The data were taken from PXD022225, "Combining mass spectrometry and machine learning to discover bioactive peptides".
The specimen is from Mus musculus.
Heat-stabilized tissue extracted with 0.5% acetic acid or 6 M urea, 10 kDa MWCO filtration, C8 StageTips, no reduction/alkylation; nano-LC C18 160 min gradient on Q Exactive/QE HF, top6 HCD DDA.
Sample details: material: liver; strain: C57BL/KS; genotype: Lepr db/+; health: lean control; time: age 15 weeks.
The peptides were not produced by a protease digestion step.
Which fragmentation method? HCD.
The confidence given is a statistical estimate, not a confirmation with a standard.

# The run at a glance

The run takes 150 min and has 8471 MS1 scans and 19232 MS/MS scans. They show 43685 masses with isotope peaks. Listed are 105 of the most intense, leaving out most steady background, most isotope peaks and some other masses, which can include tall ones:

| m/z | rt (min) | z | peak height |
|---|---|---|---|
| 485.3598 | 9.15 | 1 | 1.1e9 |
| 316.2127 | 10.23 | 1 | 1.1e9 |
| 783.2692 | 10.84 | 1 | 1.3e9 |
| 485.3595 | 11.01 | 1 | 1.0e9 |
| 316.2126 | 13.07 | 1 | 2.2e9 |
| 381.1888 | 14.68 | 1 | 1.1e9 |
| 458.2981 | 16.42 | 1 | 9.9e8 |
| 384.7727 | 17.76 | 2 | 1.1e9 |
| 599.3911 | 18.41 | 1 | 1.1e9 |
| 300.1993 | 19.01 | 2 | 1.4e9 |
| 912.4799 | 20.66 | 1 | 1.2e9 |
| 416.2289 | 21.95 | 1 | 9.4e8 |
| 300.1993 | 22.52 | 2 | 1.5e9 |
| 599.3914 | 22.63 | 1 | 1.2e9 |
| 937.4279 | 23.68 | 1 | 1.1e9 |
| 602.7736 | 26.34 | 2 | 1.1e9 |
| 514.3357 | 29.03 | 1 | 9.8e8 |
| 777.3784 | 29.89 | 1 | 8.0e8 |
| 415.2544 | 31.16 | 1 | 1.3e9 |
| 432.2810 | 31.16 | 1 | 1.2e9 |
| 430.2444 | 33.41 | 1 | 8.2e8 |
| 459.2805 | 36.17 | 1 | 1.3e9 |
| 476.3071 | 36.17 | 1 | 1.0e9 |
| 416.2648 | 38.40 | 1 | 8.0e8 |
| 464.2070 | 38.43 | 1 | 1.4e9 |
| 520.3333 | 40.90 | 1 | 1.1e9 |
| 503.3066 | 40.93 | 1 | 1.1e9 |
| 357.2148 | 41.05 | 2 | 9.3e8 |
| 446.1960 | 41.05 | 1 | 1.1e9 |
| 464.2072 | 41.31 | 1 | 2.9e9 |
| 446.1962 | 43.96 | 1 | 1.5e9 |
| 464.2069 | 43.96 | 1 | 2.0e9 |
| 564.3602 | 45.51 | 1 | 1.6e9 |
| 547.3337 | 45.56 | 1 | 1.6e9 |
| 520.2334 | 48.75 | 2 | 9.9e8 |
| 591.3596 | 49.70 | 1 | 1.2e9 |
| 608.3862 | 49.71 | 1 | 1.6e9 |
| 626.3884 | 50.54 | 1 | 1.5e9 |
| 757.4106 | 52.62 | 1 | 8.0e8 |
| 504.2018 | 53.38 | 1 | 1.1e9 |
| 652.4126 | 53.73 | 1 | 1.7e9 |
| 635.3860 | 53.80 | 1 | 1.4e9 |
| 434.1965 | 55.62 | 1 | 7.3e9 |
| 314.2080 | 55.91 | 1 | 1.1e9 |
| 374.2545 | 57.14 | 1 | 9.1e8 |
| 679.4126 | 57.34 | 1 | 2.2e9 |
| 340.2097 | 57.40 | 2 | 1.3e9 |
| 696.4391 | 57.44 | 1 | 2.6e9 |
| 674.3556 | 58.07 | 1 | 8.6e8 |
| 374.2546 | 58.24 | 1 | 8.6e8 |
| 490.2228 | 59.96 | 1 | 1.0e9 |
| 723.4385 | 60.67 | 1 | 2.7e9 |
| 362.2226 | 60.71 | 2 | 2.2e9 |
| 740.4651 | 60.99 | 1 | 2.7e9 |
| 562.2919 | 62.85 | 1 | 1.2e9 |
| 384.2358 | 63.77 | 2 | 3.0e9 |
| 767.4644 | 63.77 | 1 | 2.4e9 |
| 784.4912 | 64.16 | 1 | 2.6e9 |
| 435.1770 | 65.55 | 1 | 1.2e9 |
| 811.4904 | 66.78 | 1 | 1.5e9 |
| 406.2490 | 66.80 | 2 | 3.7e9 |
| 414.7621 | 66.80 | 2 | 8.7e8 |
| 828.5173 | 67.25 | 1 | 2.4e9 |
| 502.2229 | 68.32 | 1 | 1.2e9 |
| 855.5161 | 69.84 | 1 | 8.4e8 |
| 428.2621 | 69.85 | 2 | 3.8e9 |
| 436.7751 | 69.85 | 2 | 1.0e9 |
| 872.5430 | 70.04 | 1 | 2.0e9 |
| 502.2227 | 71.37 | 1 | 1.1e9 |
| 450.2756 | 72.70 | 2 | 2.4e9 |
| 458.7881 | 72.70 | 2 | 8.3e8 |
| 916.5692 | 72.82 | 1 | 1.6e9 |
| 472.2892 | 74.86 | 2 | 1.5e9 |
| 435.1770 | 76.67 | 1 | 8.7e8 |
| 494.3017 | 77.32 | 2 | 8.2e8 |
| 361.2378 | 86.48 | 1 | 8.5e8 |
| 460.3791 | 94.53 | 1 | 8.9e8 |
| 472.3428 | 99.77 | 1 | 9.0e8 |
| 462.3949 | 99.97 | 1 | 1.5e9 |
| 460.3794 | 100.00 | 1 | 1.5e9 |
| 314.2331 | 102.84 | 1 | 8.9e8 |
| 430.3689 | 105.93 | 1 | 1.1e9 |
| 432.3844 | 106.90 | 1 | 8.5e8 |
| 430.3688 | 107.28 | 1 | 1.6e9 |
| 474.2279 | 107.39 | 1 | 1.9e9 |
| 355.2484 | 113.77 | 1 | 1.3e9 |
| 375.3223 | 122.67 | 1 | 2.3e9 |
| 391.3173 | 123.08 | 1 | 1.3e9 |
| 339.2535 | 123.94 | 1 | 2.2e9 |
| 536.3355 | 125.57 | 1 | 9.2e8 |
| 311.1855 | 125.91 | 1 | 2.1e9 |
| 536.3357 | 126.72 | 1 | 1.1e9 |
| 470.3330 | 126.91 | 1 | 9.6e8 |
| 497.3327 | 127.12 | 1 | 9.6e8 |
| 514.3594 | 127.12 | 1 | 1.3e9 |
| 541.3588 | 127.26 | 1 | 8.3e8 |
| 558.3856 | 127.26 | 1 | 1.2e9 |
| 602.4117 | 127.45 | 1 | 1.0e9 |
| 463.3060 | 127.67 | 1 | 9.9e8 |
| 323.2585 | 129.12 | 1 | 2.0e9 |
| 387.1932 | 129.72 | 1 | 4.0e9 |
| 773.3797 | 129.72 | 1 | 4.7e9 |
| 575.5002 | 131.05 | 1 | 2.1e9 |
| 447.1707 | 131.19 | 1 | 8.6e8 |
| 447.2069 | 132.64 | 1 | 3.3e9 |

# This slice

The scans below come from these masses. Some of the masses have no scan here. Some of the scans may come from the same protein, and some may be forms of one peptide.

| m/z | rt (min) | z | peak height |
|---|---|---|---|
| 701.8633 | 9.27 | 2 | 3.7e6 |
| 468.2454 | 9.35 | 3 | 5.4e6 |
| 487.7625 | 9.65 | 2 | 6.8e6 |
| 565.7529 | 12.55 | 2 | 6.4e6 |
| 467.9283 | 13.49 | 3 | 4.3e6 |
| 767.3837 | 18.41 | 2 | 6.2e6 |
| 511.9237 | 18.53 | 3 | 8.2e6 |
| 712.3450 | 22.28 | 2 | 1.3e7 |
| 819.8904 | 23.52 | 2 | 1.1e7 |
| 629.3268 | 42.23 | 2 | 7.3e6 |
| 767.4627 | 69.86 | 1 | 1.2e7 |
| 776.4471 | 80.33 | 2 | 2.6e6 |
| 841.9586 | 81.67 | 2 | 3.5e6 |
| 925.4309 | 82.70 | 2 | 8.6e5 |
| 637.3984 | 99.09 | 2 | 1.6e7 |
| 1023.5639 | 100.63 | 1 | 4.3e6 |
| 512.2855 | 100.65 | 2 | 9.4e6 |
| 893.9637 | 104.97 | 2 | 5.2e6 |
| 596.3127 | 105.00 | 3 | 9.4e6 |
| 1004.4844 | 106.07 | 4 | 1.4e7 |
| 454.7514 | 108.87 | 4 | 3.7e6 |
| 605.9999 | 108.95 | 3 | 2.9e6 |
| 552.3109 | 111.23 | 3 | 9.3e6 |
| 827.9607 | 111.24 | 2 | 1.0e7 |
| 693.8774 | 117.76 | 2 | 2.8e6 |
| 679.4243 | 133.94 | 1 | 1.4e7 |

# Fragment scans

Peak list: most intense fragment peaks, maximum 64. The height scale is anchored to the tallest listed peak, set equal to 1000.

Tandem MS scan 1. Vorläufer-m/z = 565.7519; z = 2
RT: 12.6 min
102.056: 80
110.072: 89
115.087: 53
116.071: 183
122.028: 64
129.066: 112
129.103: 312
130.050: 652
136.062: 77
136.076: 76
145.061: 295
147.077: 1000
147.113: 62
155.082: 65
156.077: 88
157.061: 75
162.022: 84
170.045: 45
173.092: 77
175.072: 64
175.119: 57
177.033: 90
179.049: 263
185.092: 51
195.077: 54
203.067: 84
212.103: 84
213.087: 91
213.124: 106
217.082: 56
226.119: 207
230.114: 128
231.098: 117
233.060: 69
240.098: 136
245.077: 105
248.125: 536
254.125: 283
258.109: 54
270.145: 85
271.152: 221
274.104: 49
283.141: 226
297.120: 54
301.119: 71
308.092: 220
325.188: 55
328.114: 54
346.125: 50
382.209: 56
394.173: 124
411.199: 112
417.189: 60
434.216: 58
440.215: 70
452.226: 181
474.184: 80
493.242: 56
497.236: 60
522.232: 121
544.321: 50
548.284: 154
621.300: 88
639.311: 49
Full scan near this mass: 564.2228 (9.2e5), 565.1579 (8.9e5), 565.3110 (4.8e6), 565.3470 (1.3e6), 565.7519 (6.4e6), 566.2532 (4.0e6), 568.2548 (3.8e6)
Fragment ions: y1 +Q at 147.077, y2 +T at 248.125, b2 +EQ at 258.109, b6 at 639.311, y1-H2O at 129.066, y1-NH3 at 130.050, y2-NH3 at 231.098, y4-H2O at 474.184, b2-H2O at 240.098, b3-H2O at 297.120, b4-H2O at 394.173, b5-H2O at 522.232, b6-H2O at 621.300, a1 at 102.056, a2 at 230.114, QGP internal at 283.141, PQV internal at 325.188, DET-H2O internal at 328.114, DET internal at 346.125, GPQV internal at 382.209, QGPQ internal at 411.199, PQVD internal at 440.215
Best hit: EQGPQVDETQ 0.90

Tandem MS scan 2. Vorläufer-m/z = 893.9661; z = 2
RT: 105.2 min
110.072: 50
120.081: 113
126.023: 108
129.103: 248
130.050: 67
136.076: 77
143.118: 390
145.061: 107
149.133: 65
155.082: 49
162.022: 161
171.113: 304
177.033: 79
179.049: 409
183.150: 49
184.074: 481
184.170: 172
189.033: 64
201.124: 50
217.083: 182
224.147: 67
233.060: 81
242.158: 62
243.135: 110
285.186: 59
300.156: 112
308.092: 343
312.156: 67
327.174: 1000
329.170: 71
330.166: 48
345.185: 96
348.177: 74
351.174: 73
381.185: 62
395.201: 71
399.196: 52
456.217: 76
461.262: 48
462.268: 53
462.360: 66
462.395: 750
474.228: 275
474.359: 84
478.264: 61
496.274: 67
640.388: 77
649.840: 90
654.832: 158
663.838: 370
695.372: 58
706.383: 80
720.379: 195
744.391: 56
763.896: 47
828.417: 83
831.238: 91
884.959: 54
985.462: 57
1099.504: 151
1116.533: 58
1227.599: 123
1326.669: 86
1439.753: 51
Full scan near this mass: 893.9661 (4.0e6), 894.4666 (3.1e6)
Fragment ions: y3 +SEL at 348.177, y4 +I at 461.262, y13²⁺ at 744.391, b2 +GI at 171.113, b3 +E at 300.156, b9 at 985.462, b10 +N at 1099.504, b11 +K at 1227.599, b12 +V at 1326.669, b12²⁺ at 663.838, b13 +I at 1439.753, b13²⁺ at 720.379, b14²⁺ +S at 763.896, b15²⁺ +E at 828.417, y2-H2O at 243.135, y3-H2O at 330.166, b12-H2O²⁺ at 654.832, a2 at 143.118, parent-H2O²⁺ at 884.959
Best hit: GIEADDDRLNKVISEL 0.99

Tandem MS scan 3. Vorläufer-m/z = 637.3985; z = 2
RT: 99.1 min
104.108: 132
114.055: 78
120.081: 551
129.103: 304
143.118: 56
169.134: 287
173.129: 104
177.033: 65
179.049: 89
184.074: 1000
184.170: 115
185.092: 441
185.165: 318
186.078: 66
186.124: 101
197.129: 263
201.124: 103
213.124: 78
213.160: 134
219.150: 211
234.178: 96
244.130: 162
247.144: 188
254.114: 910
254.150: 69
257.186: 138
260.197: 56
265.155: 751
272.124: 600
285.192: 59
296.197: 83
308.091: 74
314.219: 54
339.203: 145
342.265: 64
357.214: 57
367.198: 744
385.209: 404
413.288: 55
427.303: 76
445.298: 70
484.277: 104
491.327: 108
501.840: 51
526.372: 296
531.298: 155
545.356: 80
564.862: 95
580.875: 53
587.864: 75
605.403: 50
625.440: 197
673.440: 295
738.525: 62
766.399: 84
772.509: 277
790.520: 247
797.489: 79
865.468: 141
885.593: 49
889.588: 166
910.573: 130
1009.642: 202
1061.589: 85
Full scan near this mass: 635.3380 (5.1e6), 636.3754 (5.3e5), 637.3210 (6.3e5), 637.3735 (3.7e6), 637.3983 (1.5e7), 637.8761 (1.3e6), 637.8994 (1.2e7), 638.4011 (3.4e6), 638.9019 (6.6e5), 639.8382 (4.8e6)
Fragment ions: y2 +FV at 265.155, y5 +KIV at 605.403, y7 +GK at 790.520, y8 +V at 889.588, y8²⁺ at 445.298, y9²⁺ +L at 501.840, y10²⁺ +S at 545.356, y11²⁺ +A at 580.875, b1 +[Acetyl]-A at 114.055, b2 +A at 185.092, b3 +S at 272.124, b4 +L at 385.209, b5 +V at 484.277, b8 +GKK at 797.489, b9 +I at 910.573, b10 +V at 1009.642, y2-H2O at 247.144, b3-H2O at 254.114, b4-H2O at 367.198, a3 at 244.130, a4 at 357.214, SL-CO internal at 173.129, LV-CO internal at 185.165, GK internal at 186.124, SL internal at 201.124, LV internal at 213.160, VGK internal at 285.192, GKK internal at 314.219, VGKK internal at 413.288, GKKI internal at 427.303, imm. F at 120.081
Best hit: [Acetyl]-AASLVGKKIVFV 0.99

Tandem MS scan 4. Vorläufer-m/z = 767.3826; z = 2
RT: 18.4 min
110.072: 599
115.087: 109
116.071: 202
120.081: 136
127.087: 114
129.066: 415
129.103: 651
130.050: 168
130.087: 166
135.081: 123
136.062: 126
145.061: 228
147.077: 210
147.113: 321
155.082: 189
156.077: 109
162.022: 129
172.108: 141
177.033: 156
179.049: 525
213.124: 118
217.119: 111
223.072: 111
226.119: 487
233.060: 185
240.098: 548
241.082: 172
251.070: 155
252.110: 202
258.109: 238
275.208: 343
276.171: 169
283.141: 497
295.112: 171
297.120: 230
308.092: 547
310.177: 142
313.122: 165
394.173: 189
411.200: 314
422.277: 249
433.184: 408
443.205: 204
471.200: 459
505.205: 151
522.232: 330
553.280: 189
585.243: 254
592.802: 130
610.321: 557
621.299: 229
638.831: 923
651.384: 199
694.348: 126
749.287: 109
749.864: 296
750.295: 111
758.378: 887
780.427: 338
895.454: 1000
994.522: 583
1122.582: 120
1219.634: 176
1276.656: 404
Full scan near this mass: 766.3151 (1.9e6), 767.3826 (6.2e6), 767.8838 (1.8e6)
Fragment ions: y1 +K at 147.113, y2 +K at 275.208, y3 +F at 422.277, y5 +TQ at 651.384, y6 +E at 780.427, y7 +D at 895.454, y8 +V at 994.522, y9 +Q at 1122.582, y10 +P at 1219.634, y10²⁺ at 610.321, y11 +G at 1276.656, y11²⁺ at 638.831, b2 +EQ at 258.109, y1-H2O at 129.103, y1-NH3 at 130.087, y9-NH3²⁺ at 553.280, y12-NH3²⁺ at 694.348, b2-H2O at 240.098, b2-NH3 at 241.082, b3-H2O at 297.120, b4-H2O at 394.173, b5-H2O at 522.232, b6-H2O at 621.299, parent-H2O²⁺ at 758.378, GP-CO internal at 127.087, GP internal at 155.082, PQ internal at 226.119, FK internal at 276.171, QGP internal at 283.141, QGPQ internal at 411.200, imm. F at 120.081
Best hit: EQGPQVDETQFKK 0.99

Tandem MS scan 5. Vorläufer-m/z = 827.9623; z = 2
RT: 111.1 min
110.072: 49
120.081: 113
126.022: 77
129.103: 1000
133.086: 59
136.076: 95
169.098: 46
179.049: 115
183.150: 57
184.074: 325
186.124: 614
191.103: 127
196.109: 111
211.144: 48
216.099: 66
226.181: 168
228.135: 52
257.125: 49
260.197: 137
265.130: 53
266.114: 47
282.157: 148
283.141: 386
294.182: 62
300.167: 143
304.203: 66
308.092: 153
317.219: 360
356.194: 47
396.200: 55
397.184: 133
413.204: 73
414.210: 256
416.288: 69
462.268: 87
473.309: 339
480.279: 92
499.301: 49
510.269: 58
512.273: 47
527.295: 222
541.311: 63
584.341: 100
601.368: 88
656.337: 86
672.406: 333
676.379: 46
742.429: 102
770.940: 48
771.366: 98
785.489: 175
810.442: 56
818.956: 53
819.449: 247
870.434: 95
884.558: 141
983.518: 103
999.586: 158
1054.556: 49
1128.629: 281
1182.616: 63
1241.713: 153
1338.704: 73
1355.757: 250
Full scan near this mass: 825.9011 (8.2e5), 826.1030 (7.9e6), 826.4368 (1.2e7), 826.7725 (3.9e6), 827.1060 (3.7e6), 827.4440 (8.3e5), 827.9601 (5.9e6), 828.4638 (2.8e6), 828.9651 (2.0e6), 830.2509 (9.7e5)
Fragment ions: y2 +KL at 260.197, y3 +G at 317.219, y4 +V at 416.288, y5 +G at 473.309, y6 +Q at 601.368, y7 +A at 672.406, y8 +I at 785.489, y9 +V at 884.558, y10 +D at 999.586, y11 +E at 1128.629, y12 +I at 1241.713, y13 +N at 1355.757, y14²⁺ +K at 742.429, y15²⁺ +G at 770.940, b3 +NGK at 300.167, b4 +N at 414.210, b5 +I at 527.295, b6 +E at 656.337, b7 +D at 771.366, b8 +V at 870.434, b9 +I at 983.518, b10 +A at 1054.556, b11 +Q at 1182.616, b13 +GV at 1338.704, y6-NH3 at 584.341, b3-H2O at 282.157, b3-NH3 at 283.141, b4-H2O at 396.200, b4-NH3 at 397.184, b5-NH3 at 510.269, a5 at 499.301, parent-H2O²⁺ at 818.956, parent-NH3²⁺ at 819.449, GK internal at 186.124, NI internal at 228.135, AQG internal at 257.125, AQGV internal at 356.194
Best hit: NGKNIEDVIAQGVGKL 0.99

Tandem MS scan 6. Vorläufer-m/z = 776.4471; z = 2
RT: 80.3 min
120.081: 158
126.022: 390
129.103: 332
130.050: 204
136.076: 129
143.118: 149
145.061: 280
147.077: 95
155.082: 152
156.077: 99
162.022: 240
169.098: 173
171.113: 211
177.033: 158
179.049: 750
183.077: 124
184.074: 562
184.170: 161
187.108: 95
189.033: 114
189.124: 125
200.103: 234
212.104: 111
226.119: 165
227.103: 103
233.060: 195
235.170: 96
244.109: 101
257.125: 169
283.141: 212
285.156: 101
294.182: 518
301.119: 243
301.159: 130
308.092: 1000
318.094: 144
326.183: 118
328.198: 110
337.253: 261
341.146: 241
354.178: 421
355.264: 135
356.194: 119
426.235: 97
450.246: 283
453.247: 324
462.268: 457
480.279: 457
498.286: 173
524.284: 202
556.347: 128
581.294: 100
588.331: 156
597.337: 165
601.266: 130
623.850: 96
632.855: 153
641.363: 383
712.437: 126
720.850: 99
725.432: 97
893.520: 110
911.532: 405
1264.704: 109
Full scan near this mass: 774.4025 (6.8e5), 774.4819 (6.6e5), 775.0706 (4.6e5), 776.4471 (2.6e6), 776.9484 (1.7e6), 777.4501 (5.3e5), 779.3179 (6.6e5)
Fragment ions: y2 +AV at 189.124, y8 at 641.363, b2 +AQ at 200.103, b3 +G at 257.125, b4 +V at 356.194, b8 at 725.432, b10 +SV at 911.532, b14²⁺ at 597.337, b15 +A at 1264.704, b15²⁺ at 632.855, y2-H2O at 171.113, b2-NH3 at 183.077, b6-NH3 at 524.284, b10-H2O at 893.520, b14-H2O²⁺ at 588.331, b15-H2O²⁺ at 623.850, a4 at 328.198
Best hit: AQGVGKLASVPAGGAVAV 0.90

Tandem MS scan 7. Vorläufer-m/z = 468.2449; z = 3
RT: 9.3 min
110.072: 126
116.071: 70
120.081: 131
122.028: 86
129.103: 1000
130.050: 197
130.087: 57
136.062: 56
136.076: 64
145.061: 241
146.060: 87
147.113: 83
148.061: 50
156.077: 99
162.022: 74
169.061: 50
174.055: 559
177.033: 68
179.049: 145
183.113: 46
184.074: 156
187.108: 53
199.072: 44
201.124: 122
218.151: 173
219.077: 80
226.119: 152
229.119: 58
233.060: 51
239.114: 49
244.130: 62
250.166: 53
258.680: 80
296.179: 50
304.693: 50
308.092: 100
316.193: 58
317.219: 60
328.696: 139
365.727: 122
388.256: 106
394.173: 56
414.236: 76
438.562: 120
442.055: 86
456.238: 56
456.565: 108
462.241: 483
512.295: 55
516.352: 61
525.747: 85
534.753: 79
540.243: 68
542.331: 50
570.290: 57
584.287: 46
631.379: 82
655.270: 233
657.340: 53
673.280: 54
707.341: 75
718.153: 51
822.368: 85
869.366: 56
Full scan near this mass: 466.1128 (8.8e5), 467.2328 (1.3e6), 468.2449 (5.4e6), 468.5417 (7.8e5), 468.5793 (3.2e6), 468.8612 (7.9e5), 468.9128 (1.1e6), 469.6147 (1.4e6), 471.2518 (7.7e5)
Fragment ions: y2 +KA at 218.151, y3 +V at 317.219, y4 +A at 388.256, y5 +K at 516.352, y5²⁺ at 258.680, y6 +D at 631.379, y6²⁺ at 316.193, y7²⁺ +V at 365.727, b6 at 673.280, b12²⁺ at 657.340, y2-NH3 at 201.124, y5-NH3²⁺ at 250.166, y8-H2O²⁺ at 414.236, b2-H2O at 169.061, b5-H2O at 540.243, b6-H2O at 655.270, b8-H2O at 869.366, b10-H2O²⁺ at 534.753, b11-H2O²⁺ at 584.287, parent-H2O³⁺ at 462.241
Best hit: EGNKEDVDKAVKA 0.99

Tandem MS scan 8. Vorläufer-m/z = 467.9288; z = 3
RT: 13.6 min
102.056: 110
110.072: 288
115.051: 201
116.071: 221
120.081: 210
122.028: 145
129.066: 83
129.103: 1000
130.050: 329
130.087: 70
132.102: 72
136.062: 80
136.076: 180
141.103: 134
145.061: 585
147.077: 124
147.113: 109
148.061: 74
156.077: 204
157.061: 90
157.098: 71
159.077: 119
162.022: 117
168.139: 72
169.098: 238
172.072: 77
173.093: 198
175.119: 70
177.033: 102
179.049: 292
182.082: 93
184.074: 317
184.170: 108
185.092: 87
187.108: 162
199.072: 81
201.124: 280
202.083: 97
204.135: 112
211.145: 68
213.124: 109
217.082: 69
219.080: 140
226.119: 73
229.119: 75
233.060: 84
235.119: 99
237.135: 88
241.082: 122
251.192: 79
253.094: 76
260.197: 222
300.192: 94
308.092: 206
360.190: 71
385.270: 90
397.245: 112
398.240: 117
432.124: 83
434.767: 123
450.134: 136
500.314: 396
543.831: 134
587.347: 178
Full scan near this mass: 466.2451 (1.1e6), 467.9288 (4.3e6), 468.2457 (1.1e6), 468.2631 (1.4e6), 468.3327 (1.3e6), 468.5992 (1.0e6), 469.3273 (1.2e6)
Fragment ions: y1 +I at 132.102, y2 +K at 260.197, y4²⁺ +IK at 251.192, y9²⁺ at 500.314, y10²⁺ +S at 543.831, y11²⁺ +S at 587.347, b2 +GG at 115.051, y5-NH3²⁺ at 300.192
Best hit: GGNSSPSAKDIKKI 0.90

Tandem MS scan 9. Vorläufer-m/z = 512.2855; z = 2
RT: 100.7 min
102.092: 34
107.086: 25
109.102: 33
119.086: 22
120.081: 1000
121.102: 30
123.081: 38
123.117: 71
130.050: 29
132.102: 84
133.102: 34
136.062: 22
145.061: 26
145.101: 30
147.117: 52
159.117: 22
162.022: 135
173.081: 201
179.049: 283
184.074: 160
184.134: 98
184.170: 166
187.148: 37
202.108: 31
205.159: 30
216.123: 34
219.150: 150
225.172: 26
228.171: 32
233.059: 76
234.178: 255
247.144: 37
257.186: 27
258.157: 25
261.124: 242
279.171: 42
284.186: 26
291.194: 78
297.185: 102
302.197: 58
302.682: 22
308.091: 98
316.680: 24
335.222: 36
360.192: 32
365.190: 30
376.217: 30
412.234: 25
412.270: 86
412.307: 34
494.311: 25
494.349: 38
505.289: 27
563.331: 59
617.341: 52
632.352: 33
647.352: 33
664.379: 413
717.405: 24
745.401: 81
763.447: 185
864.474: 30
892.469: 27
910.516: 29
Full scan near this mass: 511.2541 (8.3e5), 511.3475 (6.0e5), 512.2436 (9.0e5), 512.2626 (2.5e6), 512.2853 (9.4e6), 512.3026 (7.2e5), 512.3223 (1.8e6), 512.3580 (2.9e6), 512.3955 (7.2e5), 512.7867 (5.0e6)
Fragment ions: y1 +L at 132.102, y2 +F at 279.171, y4 +RQ at 563.331, y5 +T at 664.379, y6 +V at 763.447, y7 +F at 910.516, b2 +[Acetyl]-AF at 261.124, b3 +V at 360.192, b5 +TR at 617.341, b6 +Q at 745.401, b7 +F at 892.469, y5-NH3 at 647.352, a6 at 717.405, a7 at 864.474, FV-CO internal at 219.150, FV internal at 247.144, TR internal at 258.157, imm. F at 120.081
Best hit: [Acetyl]-AFVTRQFL 0.99

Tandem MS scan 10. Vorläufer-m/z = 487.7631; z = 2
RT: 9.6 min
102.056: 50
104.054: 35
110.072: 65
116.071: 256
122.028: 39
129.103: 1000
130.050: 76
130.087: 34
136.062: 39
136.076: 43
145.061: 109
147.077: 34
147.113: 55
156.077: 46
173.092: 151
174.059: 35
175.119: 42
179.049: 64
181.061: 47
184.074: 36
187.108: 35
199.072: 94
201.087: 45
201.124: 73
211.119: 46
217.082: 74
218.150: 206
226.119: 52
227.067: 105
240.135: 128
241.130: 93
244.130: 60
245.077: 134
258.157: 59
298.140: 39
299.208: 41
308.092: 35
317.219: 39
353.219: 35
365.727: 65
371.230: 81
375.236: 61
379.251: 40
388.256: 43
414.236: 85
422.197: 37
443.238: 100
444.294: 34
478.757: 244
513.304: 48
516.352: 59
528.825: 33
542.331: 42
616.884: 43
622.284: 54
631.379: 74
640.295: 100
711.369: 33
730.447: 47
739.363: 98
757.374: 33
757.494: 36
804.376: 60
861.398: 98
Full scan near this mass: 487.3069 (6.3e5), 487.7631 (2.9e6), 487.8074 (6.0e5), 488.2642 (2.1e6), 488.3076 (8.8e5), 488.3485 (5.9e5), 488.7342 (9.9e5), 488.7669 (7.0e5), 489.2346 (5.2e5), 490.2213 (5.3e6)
Compared with scan 7, the neutral mass is about 428.20 Da lighter. Shared peaks include that scan's y2, y3, y4, y5, y6 and y7²⁺. Moved by the same mass, divided by the ion's charge: scan 7's b6 to 245.077 (b2 here), b12²⁺ to 443.238 (b8²⁺ here).
Fragment ions: y2 +KA at 218.150, y3 +V at 317.219, y4 +A at 388.256, y5 +K at 516.352, y6 +D at 631.379, y7 +V at 730.447, y7²⁺ at 365.727, b2 +ED at 245.077, b7 at 757.374, b8²⁺ +K at 443.238, y2-NH3 at 201.124, y3-H2O at 299.208, y4-NH3 at 371.230, y8-H2O²⁺ at 414.236, b2-H2O at 227.067, b6-H2O at 640.295, b7-H2O at 739.363, a1 at 102.056, a2 at 217.082, parent-H2O²⁺ at 478.757
Best hit: EDVDKAVKA 0.99

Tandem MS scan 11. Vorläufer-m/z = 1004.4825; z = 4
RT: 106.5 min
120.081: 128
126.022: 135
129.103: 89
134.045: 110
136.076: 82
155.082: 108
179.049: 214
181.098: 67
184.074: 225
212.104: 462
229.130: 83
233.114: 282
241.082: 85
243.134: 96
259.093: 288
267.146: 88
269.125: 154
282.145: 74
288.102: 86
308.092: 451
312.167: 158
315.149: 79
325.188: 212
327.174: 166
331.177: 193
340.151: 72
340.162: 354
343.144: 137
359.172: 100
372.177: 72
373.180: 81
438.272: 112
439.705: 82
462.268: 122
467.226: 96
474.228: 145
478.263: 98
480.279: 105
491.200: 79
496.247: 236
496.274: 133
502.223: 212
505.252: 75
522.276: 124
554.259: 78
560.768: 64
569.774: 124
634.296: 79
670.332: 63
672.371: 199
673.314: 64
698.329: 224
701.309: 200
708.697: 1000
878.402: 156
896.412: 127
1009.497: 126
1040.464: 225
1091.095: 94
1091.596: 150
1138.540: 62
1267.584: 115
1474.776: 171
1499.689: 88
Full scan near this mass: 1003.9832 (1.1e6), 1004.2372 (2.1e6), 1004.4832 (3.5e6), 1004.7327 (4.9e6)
Fragment ions: -
Best hit: unknown

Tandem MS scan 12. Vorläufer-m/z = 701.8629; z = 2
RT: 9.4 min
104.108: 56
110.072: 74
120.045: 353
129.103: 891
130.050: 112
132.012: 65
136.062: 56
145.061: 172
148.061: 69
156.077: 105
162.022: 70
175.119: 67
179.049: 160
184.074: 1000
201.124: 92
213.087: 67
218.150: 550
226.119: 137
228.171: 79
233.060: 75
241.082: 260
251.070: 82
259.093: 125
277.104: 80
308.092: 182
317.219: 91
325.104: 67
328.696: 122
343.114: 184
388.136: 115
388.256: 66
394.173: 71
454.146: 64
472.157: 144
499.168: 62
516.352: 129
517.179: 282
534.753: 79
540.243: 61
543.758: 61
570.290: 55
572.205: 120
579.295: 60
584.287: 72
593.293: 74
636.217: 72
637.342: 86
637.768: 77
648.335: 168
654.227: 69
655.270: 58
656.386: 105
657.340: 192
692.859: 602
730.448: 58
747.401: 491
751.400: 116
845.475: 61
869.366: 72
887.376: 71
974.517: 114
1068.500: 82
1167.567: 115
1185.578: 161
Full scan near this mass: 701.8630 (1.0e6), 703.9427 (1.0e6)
Same neutral mass as scan 7, at another charge and at about the same time. Shared peaks include scan 7's b12²⁺, y2, y3, y4 and y5.
Fragment ions: y2 +KA at 218.150, y3 +V at 317.219, y4 +A at 388.256, y5 +K at 516.352, y7 +VD at 730.448, y8 +D at 845.475, y9 +E at 974.517, y12²⁺ +GNK at 637.342, b8 at 887.376, b10²⁺ +KA at 543.758, b11 +V at 1185.578, b11²⁺ at 593.293, b12²⁺ +K at 657.340, y2-NH3 at 201.124, b5-H2O at 540.243, b6-H2O at 655.270, b8-H2O at 869.366, b10-H2O at 1068.500, b10-H2O²⁺ at 534.753, b11-H2O at 1167.567, b11-H2O²⁺ at 584.287, b12-H2O²⁺ at 648.335, parent-H2O²⁺ at 692.859
Best hit: EGNKEDVDKAVKA 0.99

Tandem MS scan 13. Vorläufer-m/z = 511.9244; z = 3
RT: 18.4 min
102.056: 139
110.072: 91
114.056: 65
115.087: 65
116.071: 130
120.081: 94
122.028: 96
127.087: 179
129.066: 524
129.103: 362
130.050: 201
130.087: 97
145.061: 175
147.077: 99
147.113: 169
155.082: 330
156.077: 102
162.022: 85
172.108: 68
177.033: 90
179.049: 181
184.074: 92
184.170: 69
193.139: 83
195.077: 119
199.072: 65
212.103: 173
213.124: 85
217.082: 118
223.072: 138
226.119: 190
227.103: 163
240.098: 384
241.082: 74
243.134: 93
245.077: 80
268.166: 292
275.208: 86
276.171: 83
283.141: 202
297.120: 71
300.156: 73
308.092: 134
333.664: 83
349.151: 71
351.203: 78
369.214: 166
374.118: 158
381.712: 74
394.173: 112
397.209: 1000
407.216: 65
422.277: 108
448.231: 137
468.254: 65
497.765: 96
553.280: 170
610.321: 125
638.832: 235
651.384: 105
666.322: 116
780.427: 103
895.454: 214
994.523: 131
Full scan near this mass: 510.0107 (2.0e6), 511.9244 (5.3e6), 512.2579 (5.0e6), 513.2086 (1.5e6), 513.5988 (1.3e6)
Same neutral mass as scan 4, in a different charge state and at about the same time. Recurring here: scan 4's y2, y3, y5, y6, y7, y8, y10²⁺ and y11²⁺.
Fragment ions: y1 +K at 147.113, y2 +K at 275.208, y3 +F at 422.277, y5 +TQ at 651.384, y6 +E at 780.427, y7 +D at 895.454, y7²⁺ at 448.231, y8 +V at 994.523, y8²⁺ at 497.765, y10²⁺ +PQ at 610.321, y10³⁺ at 407.216, y11²⁺ +G at 638.832, y1-H2O at 129.103, y1-NH3 at 130.087, y6-H2O²⁺ at 381.712, y9-NH3²⁺ at 553.280, b2-H2O at 240.098, b2-NH3 at 241.082, b3-H2O at 297.120, b4-H2O at 394.173, a1 at 102.056, QGP internal at 283.141, imm. F at 120.081
Best hit: EQGPQVDETQFKK 0.99

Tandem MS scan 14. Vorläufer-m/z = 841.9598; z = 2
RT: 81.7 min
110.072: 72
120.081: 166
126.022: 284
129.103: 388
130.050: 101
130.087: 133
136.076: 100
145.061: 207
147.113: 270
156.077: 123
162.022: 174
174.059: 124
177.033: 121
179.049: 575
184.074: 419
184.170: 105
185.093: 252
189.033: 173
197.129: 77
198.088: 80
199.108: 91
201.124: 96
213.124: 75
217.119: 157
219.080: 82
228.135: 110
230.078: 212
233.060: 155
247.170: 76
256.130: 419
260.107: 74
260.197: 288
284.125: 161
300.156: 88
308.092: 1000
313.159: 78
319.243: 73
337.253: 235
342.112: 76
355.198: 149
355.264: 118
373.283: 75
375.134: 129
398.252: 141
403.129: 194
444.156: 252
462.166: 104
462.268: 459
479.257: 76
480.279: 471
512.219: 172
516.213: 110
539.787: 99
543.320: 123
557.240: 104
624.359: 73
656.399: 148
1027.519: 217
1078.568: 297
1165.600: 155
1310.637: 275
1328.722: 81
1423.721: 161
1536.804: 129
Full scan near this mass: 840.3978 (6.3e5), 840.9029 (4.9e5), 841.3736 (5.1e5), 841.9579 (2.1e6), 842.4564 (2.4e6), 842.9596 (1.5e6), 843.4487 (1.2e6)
Fragment ions: y1 +K at 147.113, y2 +L at 260.197, y3 +I at 373.283, y6 +PGE at 656.399, y10²⁺ at 543.320, y12 +QD at 1328.722, b2 +[Acetyl]-AA at 185.093, b3 +A at 256.130, b4 +V at 355.198, b10 at 1027.519, b13 +PGE at 1310.637, b14 +I at 1423.721, b15 +L at 1536.804, y1-H2O at 129.103, y1-NH3 at 130.087, a3 at 228.135, PGE internal at 284.125, GEI internal at 300.156
Best hit: [Acetyl]-AAAVQDSRVSPGEILK 0.99

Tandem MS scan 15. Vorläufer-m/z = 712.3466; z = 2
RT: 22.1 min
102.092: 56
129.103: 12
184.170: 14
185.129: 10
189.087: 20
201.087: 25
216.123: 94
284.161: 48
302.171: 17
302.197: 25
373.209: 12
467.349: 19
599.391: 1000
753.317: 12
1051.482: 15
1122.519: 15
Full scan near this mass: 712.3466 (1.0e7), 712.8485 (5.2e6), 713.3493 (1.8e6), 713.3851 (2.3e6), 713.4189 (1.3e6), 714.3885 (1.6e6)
Fragment ions: y7 at 753.317, y10 +AQV at 1051.482, y11 +A at 1122.519, b2 +ST at 189.087, b3 +I at 302.171, b4 +A at 373.209, y2-H2O at 201.087, b3-H2O at 284.161
Best hit: STIAAQVHDGPQEA 0.90

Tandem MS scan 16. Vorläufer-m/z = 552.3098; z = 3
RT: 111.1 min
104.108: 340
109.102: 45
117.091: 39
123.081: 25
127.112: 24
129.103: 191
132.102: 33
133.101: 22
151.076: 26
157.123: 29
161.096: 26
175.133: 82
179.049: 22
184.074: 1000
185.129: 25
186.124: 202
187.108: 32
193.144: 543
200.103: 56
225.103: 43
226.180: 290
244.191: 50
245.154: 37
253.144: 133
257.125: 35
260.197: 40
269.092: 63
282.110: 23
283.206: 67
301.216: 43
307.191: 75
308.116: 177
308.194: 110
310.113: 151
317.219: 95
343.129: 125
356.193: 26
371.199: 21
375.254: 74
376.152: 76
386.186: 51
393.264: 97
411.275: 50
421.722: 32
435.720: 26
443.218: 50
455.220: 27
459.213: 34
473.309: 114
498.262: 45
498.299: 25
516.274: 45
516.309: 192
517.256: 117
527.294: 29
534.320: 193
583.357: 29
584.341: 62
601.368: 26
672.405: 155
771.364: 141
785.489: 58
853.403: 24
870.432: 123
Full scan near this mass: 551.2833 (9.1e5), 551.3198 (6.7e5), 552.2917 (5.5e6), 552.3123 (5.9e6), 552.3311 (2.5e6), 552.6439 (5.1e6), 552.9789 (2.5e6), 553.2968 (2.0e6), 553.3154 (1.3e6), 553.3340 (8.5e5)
Same neutral mass as scan 5, at another charge and at about the same time. The peaks in common include that scan's b7, b8, y2, y3, y5, y6, y7 and y8.
Fragment ions: y1 +L at 132.102, y2 +K at 260.197, y3 +G at 317.219, y5 +GV at 473.309, y6 +Q at 601.368, y7 +A at 672.405, y8 +I at 785.489, b5 at 527.294, b7 +ED at 771.364, b7²⁺ at 386.186, b8 +V at 870.432, b8²⁺ at 435.720, y6-NH3 at 584.341, b8-NH3 at 853.403
Best hit: NGKNIEDVIAQGVGKL 0.99

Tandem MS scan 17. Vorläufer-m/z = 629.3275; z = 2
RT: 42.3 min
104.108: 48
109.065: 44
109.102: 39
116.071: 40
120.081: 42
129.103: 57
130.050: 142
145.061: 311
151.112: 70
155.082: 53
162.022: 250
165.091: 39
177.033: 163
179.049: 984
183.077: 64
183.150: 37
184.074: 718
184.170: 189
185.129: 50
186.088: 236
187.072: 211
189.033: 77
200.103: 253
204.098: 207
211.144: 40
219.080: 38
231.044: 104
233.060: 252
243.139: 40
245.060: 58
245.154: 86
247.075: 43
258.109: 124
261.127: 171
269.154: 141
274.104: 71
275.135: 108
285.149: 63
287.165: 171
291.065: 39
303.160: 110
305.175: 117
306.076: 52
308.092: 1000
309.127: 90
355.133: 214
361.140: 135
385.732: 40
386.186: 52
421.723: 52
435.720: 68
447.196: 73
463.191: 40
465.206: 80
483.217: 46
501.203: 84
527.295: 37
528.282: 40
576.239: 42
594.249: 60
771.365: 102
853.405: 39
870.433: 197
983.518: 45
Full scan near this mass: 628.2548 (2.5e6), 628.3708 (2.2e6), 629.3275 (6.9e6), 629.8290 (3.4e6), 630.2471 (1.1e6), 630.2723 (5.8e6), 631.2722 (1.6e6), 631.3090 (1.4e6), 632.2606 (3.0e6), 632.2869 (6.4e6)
Against scan 16, the neutral mass is about 397.27 Da lighter. Recurring here: that scan's b5, b7, b7²⁺, b8 and b8²⁺. Moved by the same mass: scan 16's y6 to 204.098 (y2 here), y7 to 275.135 (y3 here).
Fragment ions: y2 +QG at 204.098, y3 +A at 275.135, b5 at 527.295, b7 +ED at 771.365, b7²⁺ at 386.186, b8 +V at 870.433, b8²⁺ at 435.720, b9 +I at 983.518, y2-H2O at 186.088, y2-NH3 at 187.072, y3-NH3 at 258.109, b8-NH3 at 853.405
Best hit: NGKNIEDVIAQG 0.90

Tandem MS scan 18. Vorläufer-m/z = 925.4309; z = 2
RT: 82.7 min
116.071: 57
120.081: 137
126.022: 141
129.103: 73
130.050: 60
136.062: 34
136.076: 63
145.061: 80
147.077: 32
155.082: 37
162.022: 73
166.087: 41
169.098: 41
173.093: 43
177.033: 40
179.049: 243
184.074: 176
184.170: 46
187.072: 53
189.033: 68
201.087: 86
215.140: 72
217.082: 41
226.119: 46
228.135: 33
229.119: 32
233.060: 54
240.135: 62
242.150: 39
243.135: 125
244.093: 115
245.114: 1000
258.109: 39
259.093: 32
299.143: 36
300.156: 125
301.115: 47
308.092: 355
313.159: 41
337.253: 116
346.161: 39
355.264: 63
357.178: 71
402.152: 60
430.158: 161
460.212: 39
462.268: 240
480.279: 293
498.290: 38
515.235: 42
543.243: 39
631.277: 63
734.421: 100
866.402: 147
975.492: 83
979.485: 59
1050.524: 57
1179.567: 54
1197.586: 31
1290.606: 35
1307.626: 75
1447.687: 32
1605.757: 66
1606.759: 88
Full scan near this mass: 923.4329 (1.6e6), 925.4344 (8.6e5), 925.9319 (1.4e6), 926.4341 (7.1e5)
Fragment ions: y2 +PE at 245.114, y3 +T at 346.161, y8 at 866.402, y9 +L at 979.485, y10 +A at 1050.524, y11 +E at 1179.567, y12 +Q at 1307.626, b2 +DA at 187.072, b3 +N at 301.115, b4 +E at 430.158, b5 +I at 543.243, b11 at 1197.586, b13 +SY at 1447.687, b15 +GT at 1605.757, y1-H2O at 130.050, y12-NH3 at 1290.606, ALG internal at 242.150, NEI internal at 357.178, imm. Y at 136.076, b15 iso1 at 1606.759
Best hit: DANEIQEALGRSYGTPE 0.99

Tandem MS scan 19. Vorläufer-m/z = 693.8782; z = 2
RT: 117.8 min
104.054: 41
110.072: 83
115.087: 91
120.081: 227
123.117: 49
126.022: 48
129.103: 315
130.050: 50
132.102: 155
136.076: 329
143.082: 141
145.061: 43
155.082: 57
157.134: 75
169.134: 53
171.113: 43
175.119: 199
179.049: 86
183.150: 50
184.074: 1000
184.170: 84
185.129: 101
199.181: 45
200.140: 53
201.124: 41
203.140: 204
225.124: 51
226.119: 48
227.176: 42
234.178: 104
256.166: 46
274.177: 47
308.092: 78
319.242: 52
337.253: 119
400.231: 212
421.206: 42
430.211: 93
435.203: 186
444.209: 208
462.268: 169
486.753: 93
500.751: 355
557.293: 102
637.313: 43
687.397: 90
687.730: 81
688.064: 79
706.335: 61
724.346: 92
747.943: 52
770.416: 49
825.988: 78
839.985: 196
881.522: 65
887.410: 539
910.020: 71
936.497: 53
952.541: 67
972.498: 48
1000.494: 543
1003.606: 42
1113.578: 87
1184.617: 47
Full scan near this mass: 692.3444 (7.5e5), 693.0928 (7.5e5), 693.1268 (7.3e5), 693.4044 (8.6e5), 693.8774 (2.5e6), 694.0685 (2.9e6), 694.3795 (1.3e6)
Fragment ions: y1 +L at 132.102, y2 +A at 203.140, y3 +A at 274.177, b5 at 637.313, b6 +S at 724.346, b7 +Y at 887.410, b7²⁺ at 444.209, b8 +L at 1000.494, b8²⁺ at 500.751, b9 +L at 1113.578, b9²⁺ at 557.293, b10 +A at 1184.617, y2-H2O at 185.129, y3-H2O at 256.166, b6-H2O at 706.335, b7-H2O²⁺ at 435.203, b8-CH4SO at 936.497, a8 at 972.498, YVAS internal at 421.206, imm. M at 104.054, imm. Y at 136.076
Best hit: M[Oxidation]RYVASYLLAAL 0.99

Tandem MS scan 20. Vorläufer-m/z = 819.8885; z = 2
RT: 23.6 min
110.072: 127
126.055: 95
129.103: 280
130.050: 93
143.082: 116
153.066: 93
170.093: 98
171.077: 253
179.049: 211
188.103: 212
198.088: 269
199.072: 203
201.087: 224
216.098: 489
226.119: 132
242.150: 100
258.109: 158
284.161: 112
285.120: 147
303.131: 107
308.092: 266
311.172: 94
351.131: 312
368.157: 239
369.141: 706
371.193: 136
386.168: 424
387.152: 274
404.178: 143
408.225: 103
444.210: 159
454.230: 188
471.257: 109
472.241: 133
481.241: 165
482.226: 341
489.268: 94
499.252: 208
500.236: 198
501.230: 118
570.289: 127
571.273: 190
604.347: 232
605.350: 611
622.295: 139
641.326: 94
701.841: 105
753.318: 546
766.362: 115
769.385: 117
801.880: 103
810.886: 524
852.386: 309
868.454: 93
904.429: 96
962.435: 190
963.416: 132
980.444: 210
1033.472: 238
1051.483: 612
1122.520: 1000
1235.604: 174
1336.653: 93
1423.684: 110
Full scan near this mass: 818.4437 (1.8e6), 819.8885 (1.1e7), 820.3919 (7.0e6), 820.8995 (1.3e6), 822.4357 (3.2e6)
Against scan 15, the neutral mass is about 215.08 Da heavier. Recurring here: scan 15's y7, y10 and y11. Shifted by that mass: that scan's b2 to 404.178 (b4 here).
Fragment ions: y4 at 444.210, y5 +G at 501.230, y7 +HD at 753.318, y8 +V at 852.386, y9 +Q at 980.444, y10 +A at 1051.483, y11 +A at 1122.520, y12 +I at 1235.604, y13 +T at 1336.653, y14 +S at 1423.684, b2 +QS at 216.098, b3 +S at 303.131, b4 +T at 404.178, y2-H2O at 201.087, y9-H2O at 962.435, y9-NH3 at 963.416, y10-H2O at 1033.472, b2-H2O at 198.088, b2-NH3 at 199.072, b3-H2O at 285.120, b4-H2O at 386.168, b4-NH3 at 387.152, b5-H2O at 499.252, b5-NH3 at 500.236, b6-H2O at 570.289, b6-NH3 at 571.273, b7-H2O at 641.326, b8-H2O at 769.385, b9-H2O at 868.454, b14-H2O²⁺ at 701.841, b15-H2O²⁺ at 766.362, a2 at 188.103, parent-H2O²⁺ at 810.886, AA internal at 143.082, PQ internal at 226.119, QE internal at 258.109, imm. H at 110.072
Best hit: QSSTIAAQVHDGPQEA 0.99

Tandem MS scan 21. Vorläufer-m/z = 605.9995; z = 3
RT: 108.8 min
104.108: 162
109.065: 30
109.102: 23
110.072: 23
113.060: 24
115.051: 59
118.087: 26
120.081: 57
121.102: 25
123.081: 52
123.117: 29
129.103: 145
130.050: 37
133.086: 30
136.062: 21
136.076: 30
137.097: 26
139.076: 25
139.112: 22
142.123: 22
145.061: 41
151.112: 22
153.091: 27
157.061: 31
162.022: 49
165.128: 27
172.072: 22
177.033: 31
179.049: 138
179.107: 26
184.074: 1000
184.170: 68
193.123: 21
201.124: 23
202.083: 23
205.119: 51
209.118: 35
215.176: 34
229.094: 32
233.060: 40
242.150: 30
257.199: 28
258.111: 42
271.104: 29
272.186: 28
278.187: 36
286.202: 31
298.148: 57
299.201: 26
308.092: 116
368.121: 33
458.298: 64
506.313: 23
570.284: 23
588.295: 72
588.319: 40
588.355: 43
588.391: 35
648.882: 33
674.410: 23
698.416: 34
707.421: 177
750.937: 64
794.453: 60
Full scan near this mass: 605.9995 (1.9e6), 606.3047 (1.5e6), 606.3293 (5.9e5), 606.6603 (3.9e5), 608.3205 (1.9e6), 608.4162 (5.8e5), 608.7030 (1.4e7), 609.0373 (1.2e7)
Against scan 8, the neutral mass is about 414.21 Da heavier. Shared peaks include scan 8's b2. Moved by the same mass, divided by the ion's charge: scan 8's y2 to 674.410 (y6 here), y4²⁺ to 458.298 (y8²⁺ here), y9²⁺ to 707.421 (y13²⁺ here), y10²⁺ to 750.937 (y14²⁺ here), y11²⁺ to 794.453 (y15²⁺ here).
Fragment ions: y1 +V at 118.087, y2 +S at 205.119, y6 at 674.410, y8²⁺ +IK at 458.298, y13²⁺ at 707.421, y14²⁺ +S at 750.937, y15²⁺ +S at 794.453, b2 +GG at 115.051, b3 +N at 229.094, y13-H2O²⁺ at 698.416
Best hit: GGNSSPSAKDIKKILDSV 0.90

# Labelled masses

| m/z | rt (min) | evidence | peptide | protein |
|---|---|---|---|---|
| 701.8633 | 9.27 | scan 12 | EGNKEDVDKAVKA | Aldh2 |
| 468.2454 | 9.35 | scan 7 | EGNKEDVDKAVKA | Aldh2 |
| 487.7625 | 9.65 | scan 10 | EDVDKAVKA | Aldh2 |
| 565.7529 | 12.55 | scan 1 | EQGPQVDETQ | Aldh2 |
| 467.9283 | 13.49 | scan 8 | GGNSSPSAKDIKKI | Rplp2 |
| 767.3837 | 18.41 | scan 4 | EQGPQVDETQFKK | Aldh2 |
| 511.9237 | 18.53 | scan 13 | EQGPQVDETQFKK | Aldh2 |
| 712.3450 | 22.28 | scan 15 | STIAAQVHDGPQEA | Pigr |
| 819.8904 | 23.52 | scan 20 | QSSTIAAQVHDGPQEA | Pigr |
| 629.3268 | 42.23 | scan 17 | NGKNIEDVIAQG | Rplp2 |
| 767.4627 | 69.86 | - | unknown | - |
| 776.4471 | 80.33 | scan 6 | AQGVGKLASVPAGGAVAV | Rplp2 |
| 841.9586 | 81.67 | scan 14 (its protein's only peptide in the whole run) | [Acetyl]-AAAVQDSRVSPGEILK | Rrp15 (rests on one peptide) |
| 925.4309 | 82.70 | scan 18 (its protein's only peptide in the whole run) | DANEIQEALGRSYGTPE | Chmp5 (rests on one peptide) |
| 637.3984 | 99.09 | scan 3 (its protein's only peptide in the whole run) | [Acetyl]-AASLVGKKIVFV | Itpa (rests on one peptide) |
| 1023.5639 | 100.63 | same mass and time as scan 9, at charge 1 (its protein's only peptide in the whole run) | [Acetyl]-AFVTRQFL | Hadh (rests on one peptide) |
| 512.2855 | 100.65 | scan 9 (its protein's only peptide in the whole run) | [Acetyl]-AFVTRQFL | Hadh (rests on one peptide) |
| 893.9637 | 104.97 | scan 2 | GIEADDDRLNKVISEL | Rplp2 |
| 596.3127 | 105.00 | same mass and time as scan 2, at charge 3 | GIEADDDRLNKVISEL | Rplp2 |
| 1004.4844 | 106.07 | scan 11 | unknown | - |
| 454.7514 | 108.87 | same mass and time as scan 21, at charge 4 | GGNSSPSAKDIKKILDSV | Rplp2 |
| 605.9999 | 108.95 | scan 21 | GGNSSPSAKDIKKILDSV | Rplp2 |
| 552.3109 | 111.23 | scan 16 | NGKNIEDVIAQGVGKL | Rplp2 |
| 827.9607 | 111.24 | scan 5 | NGKNIEDVIAQGVGKL | Rplp2 |
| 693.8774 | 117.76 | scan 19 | M[Oxidation]RYVASYLLAAL | Rplp2 |
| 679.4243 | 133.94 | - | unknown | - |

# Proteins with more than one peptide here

- Scans 1, 4, 7, 10, 12 and 13: 4 peptides of Aldehyde dehydrogenase, mitochondrial (Aldh2, P47738). These scans cover residues 72-84 and 359-371 of its 519 residues.
- Scans 2, 5, 6, 8, 16, 17, 19 and 21: 7 peptides of Large ribosomal subunit protein P2 (Rplp2, P99027). These scans cover residues 1-73 of its 115 residues.
- Scans 15 and 20: 2 peptides of Polymeric immunoglobulin receptor (Pigr, O70570). These scans cover residues 756-771 of its 771 residues.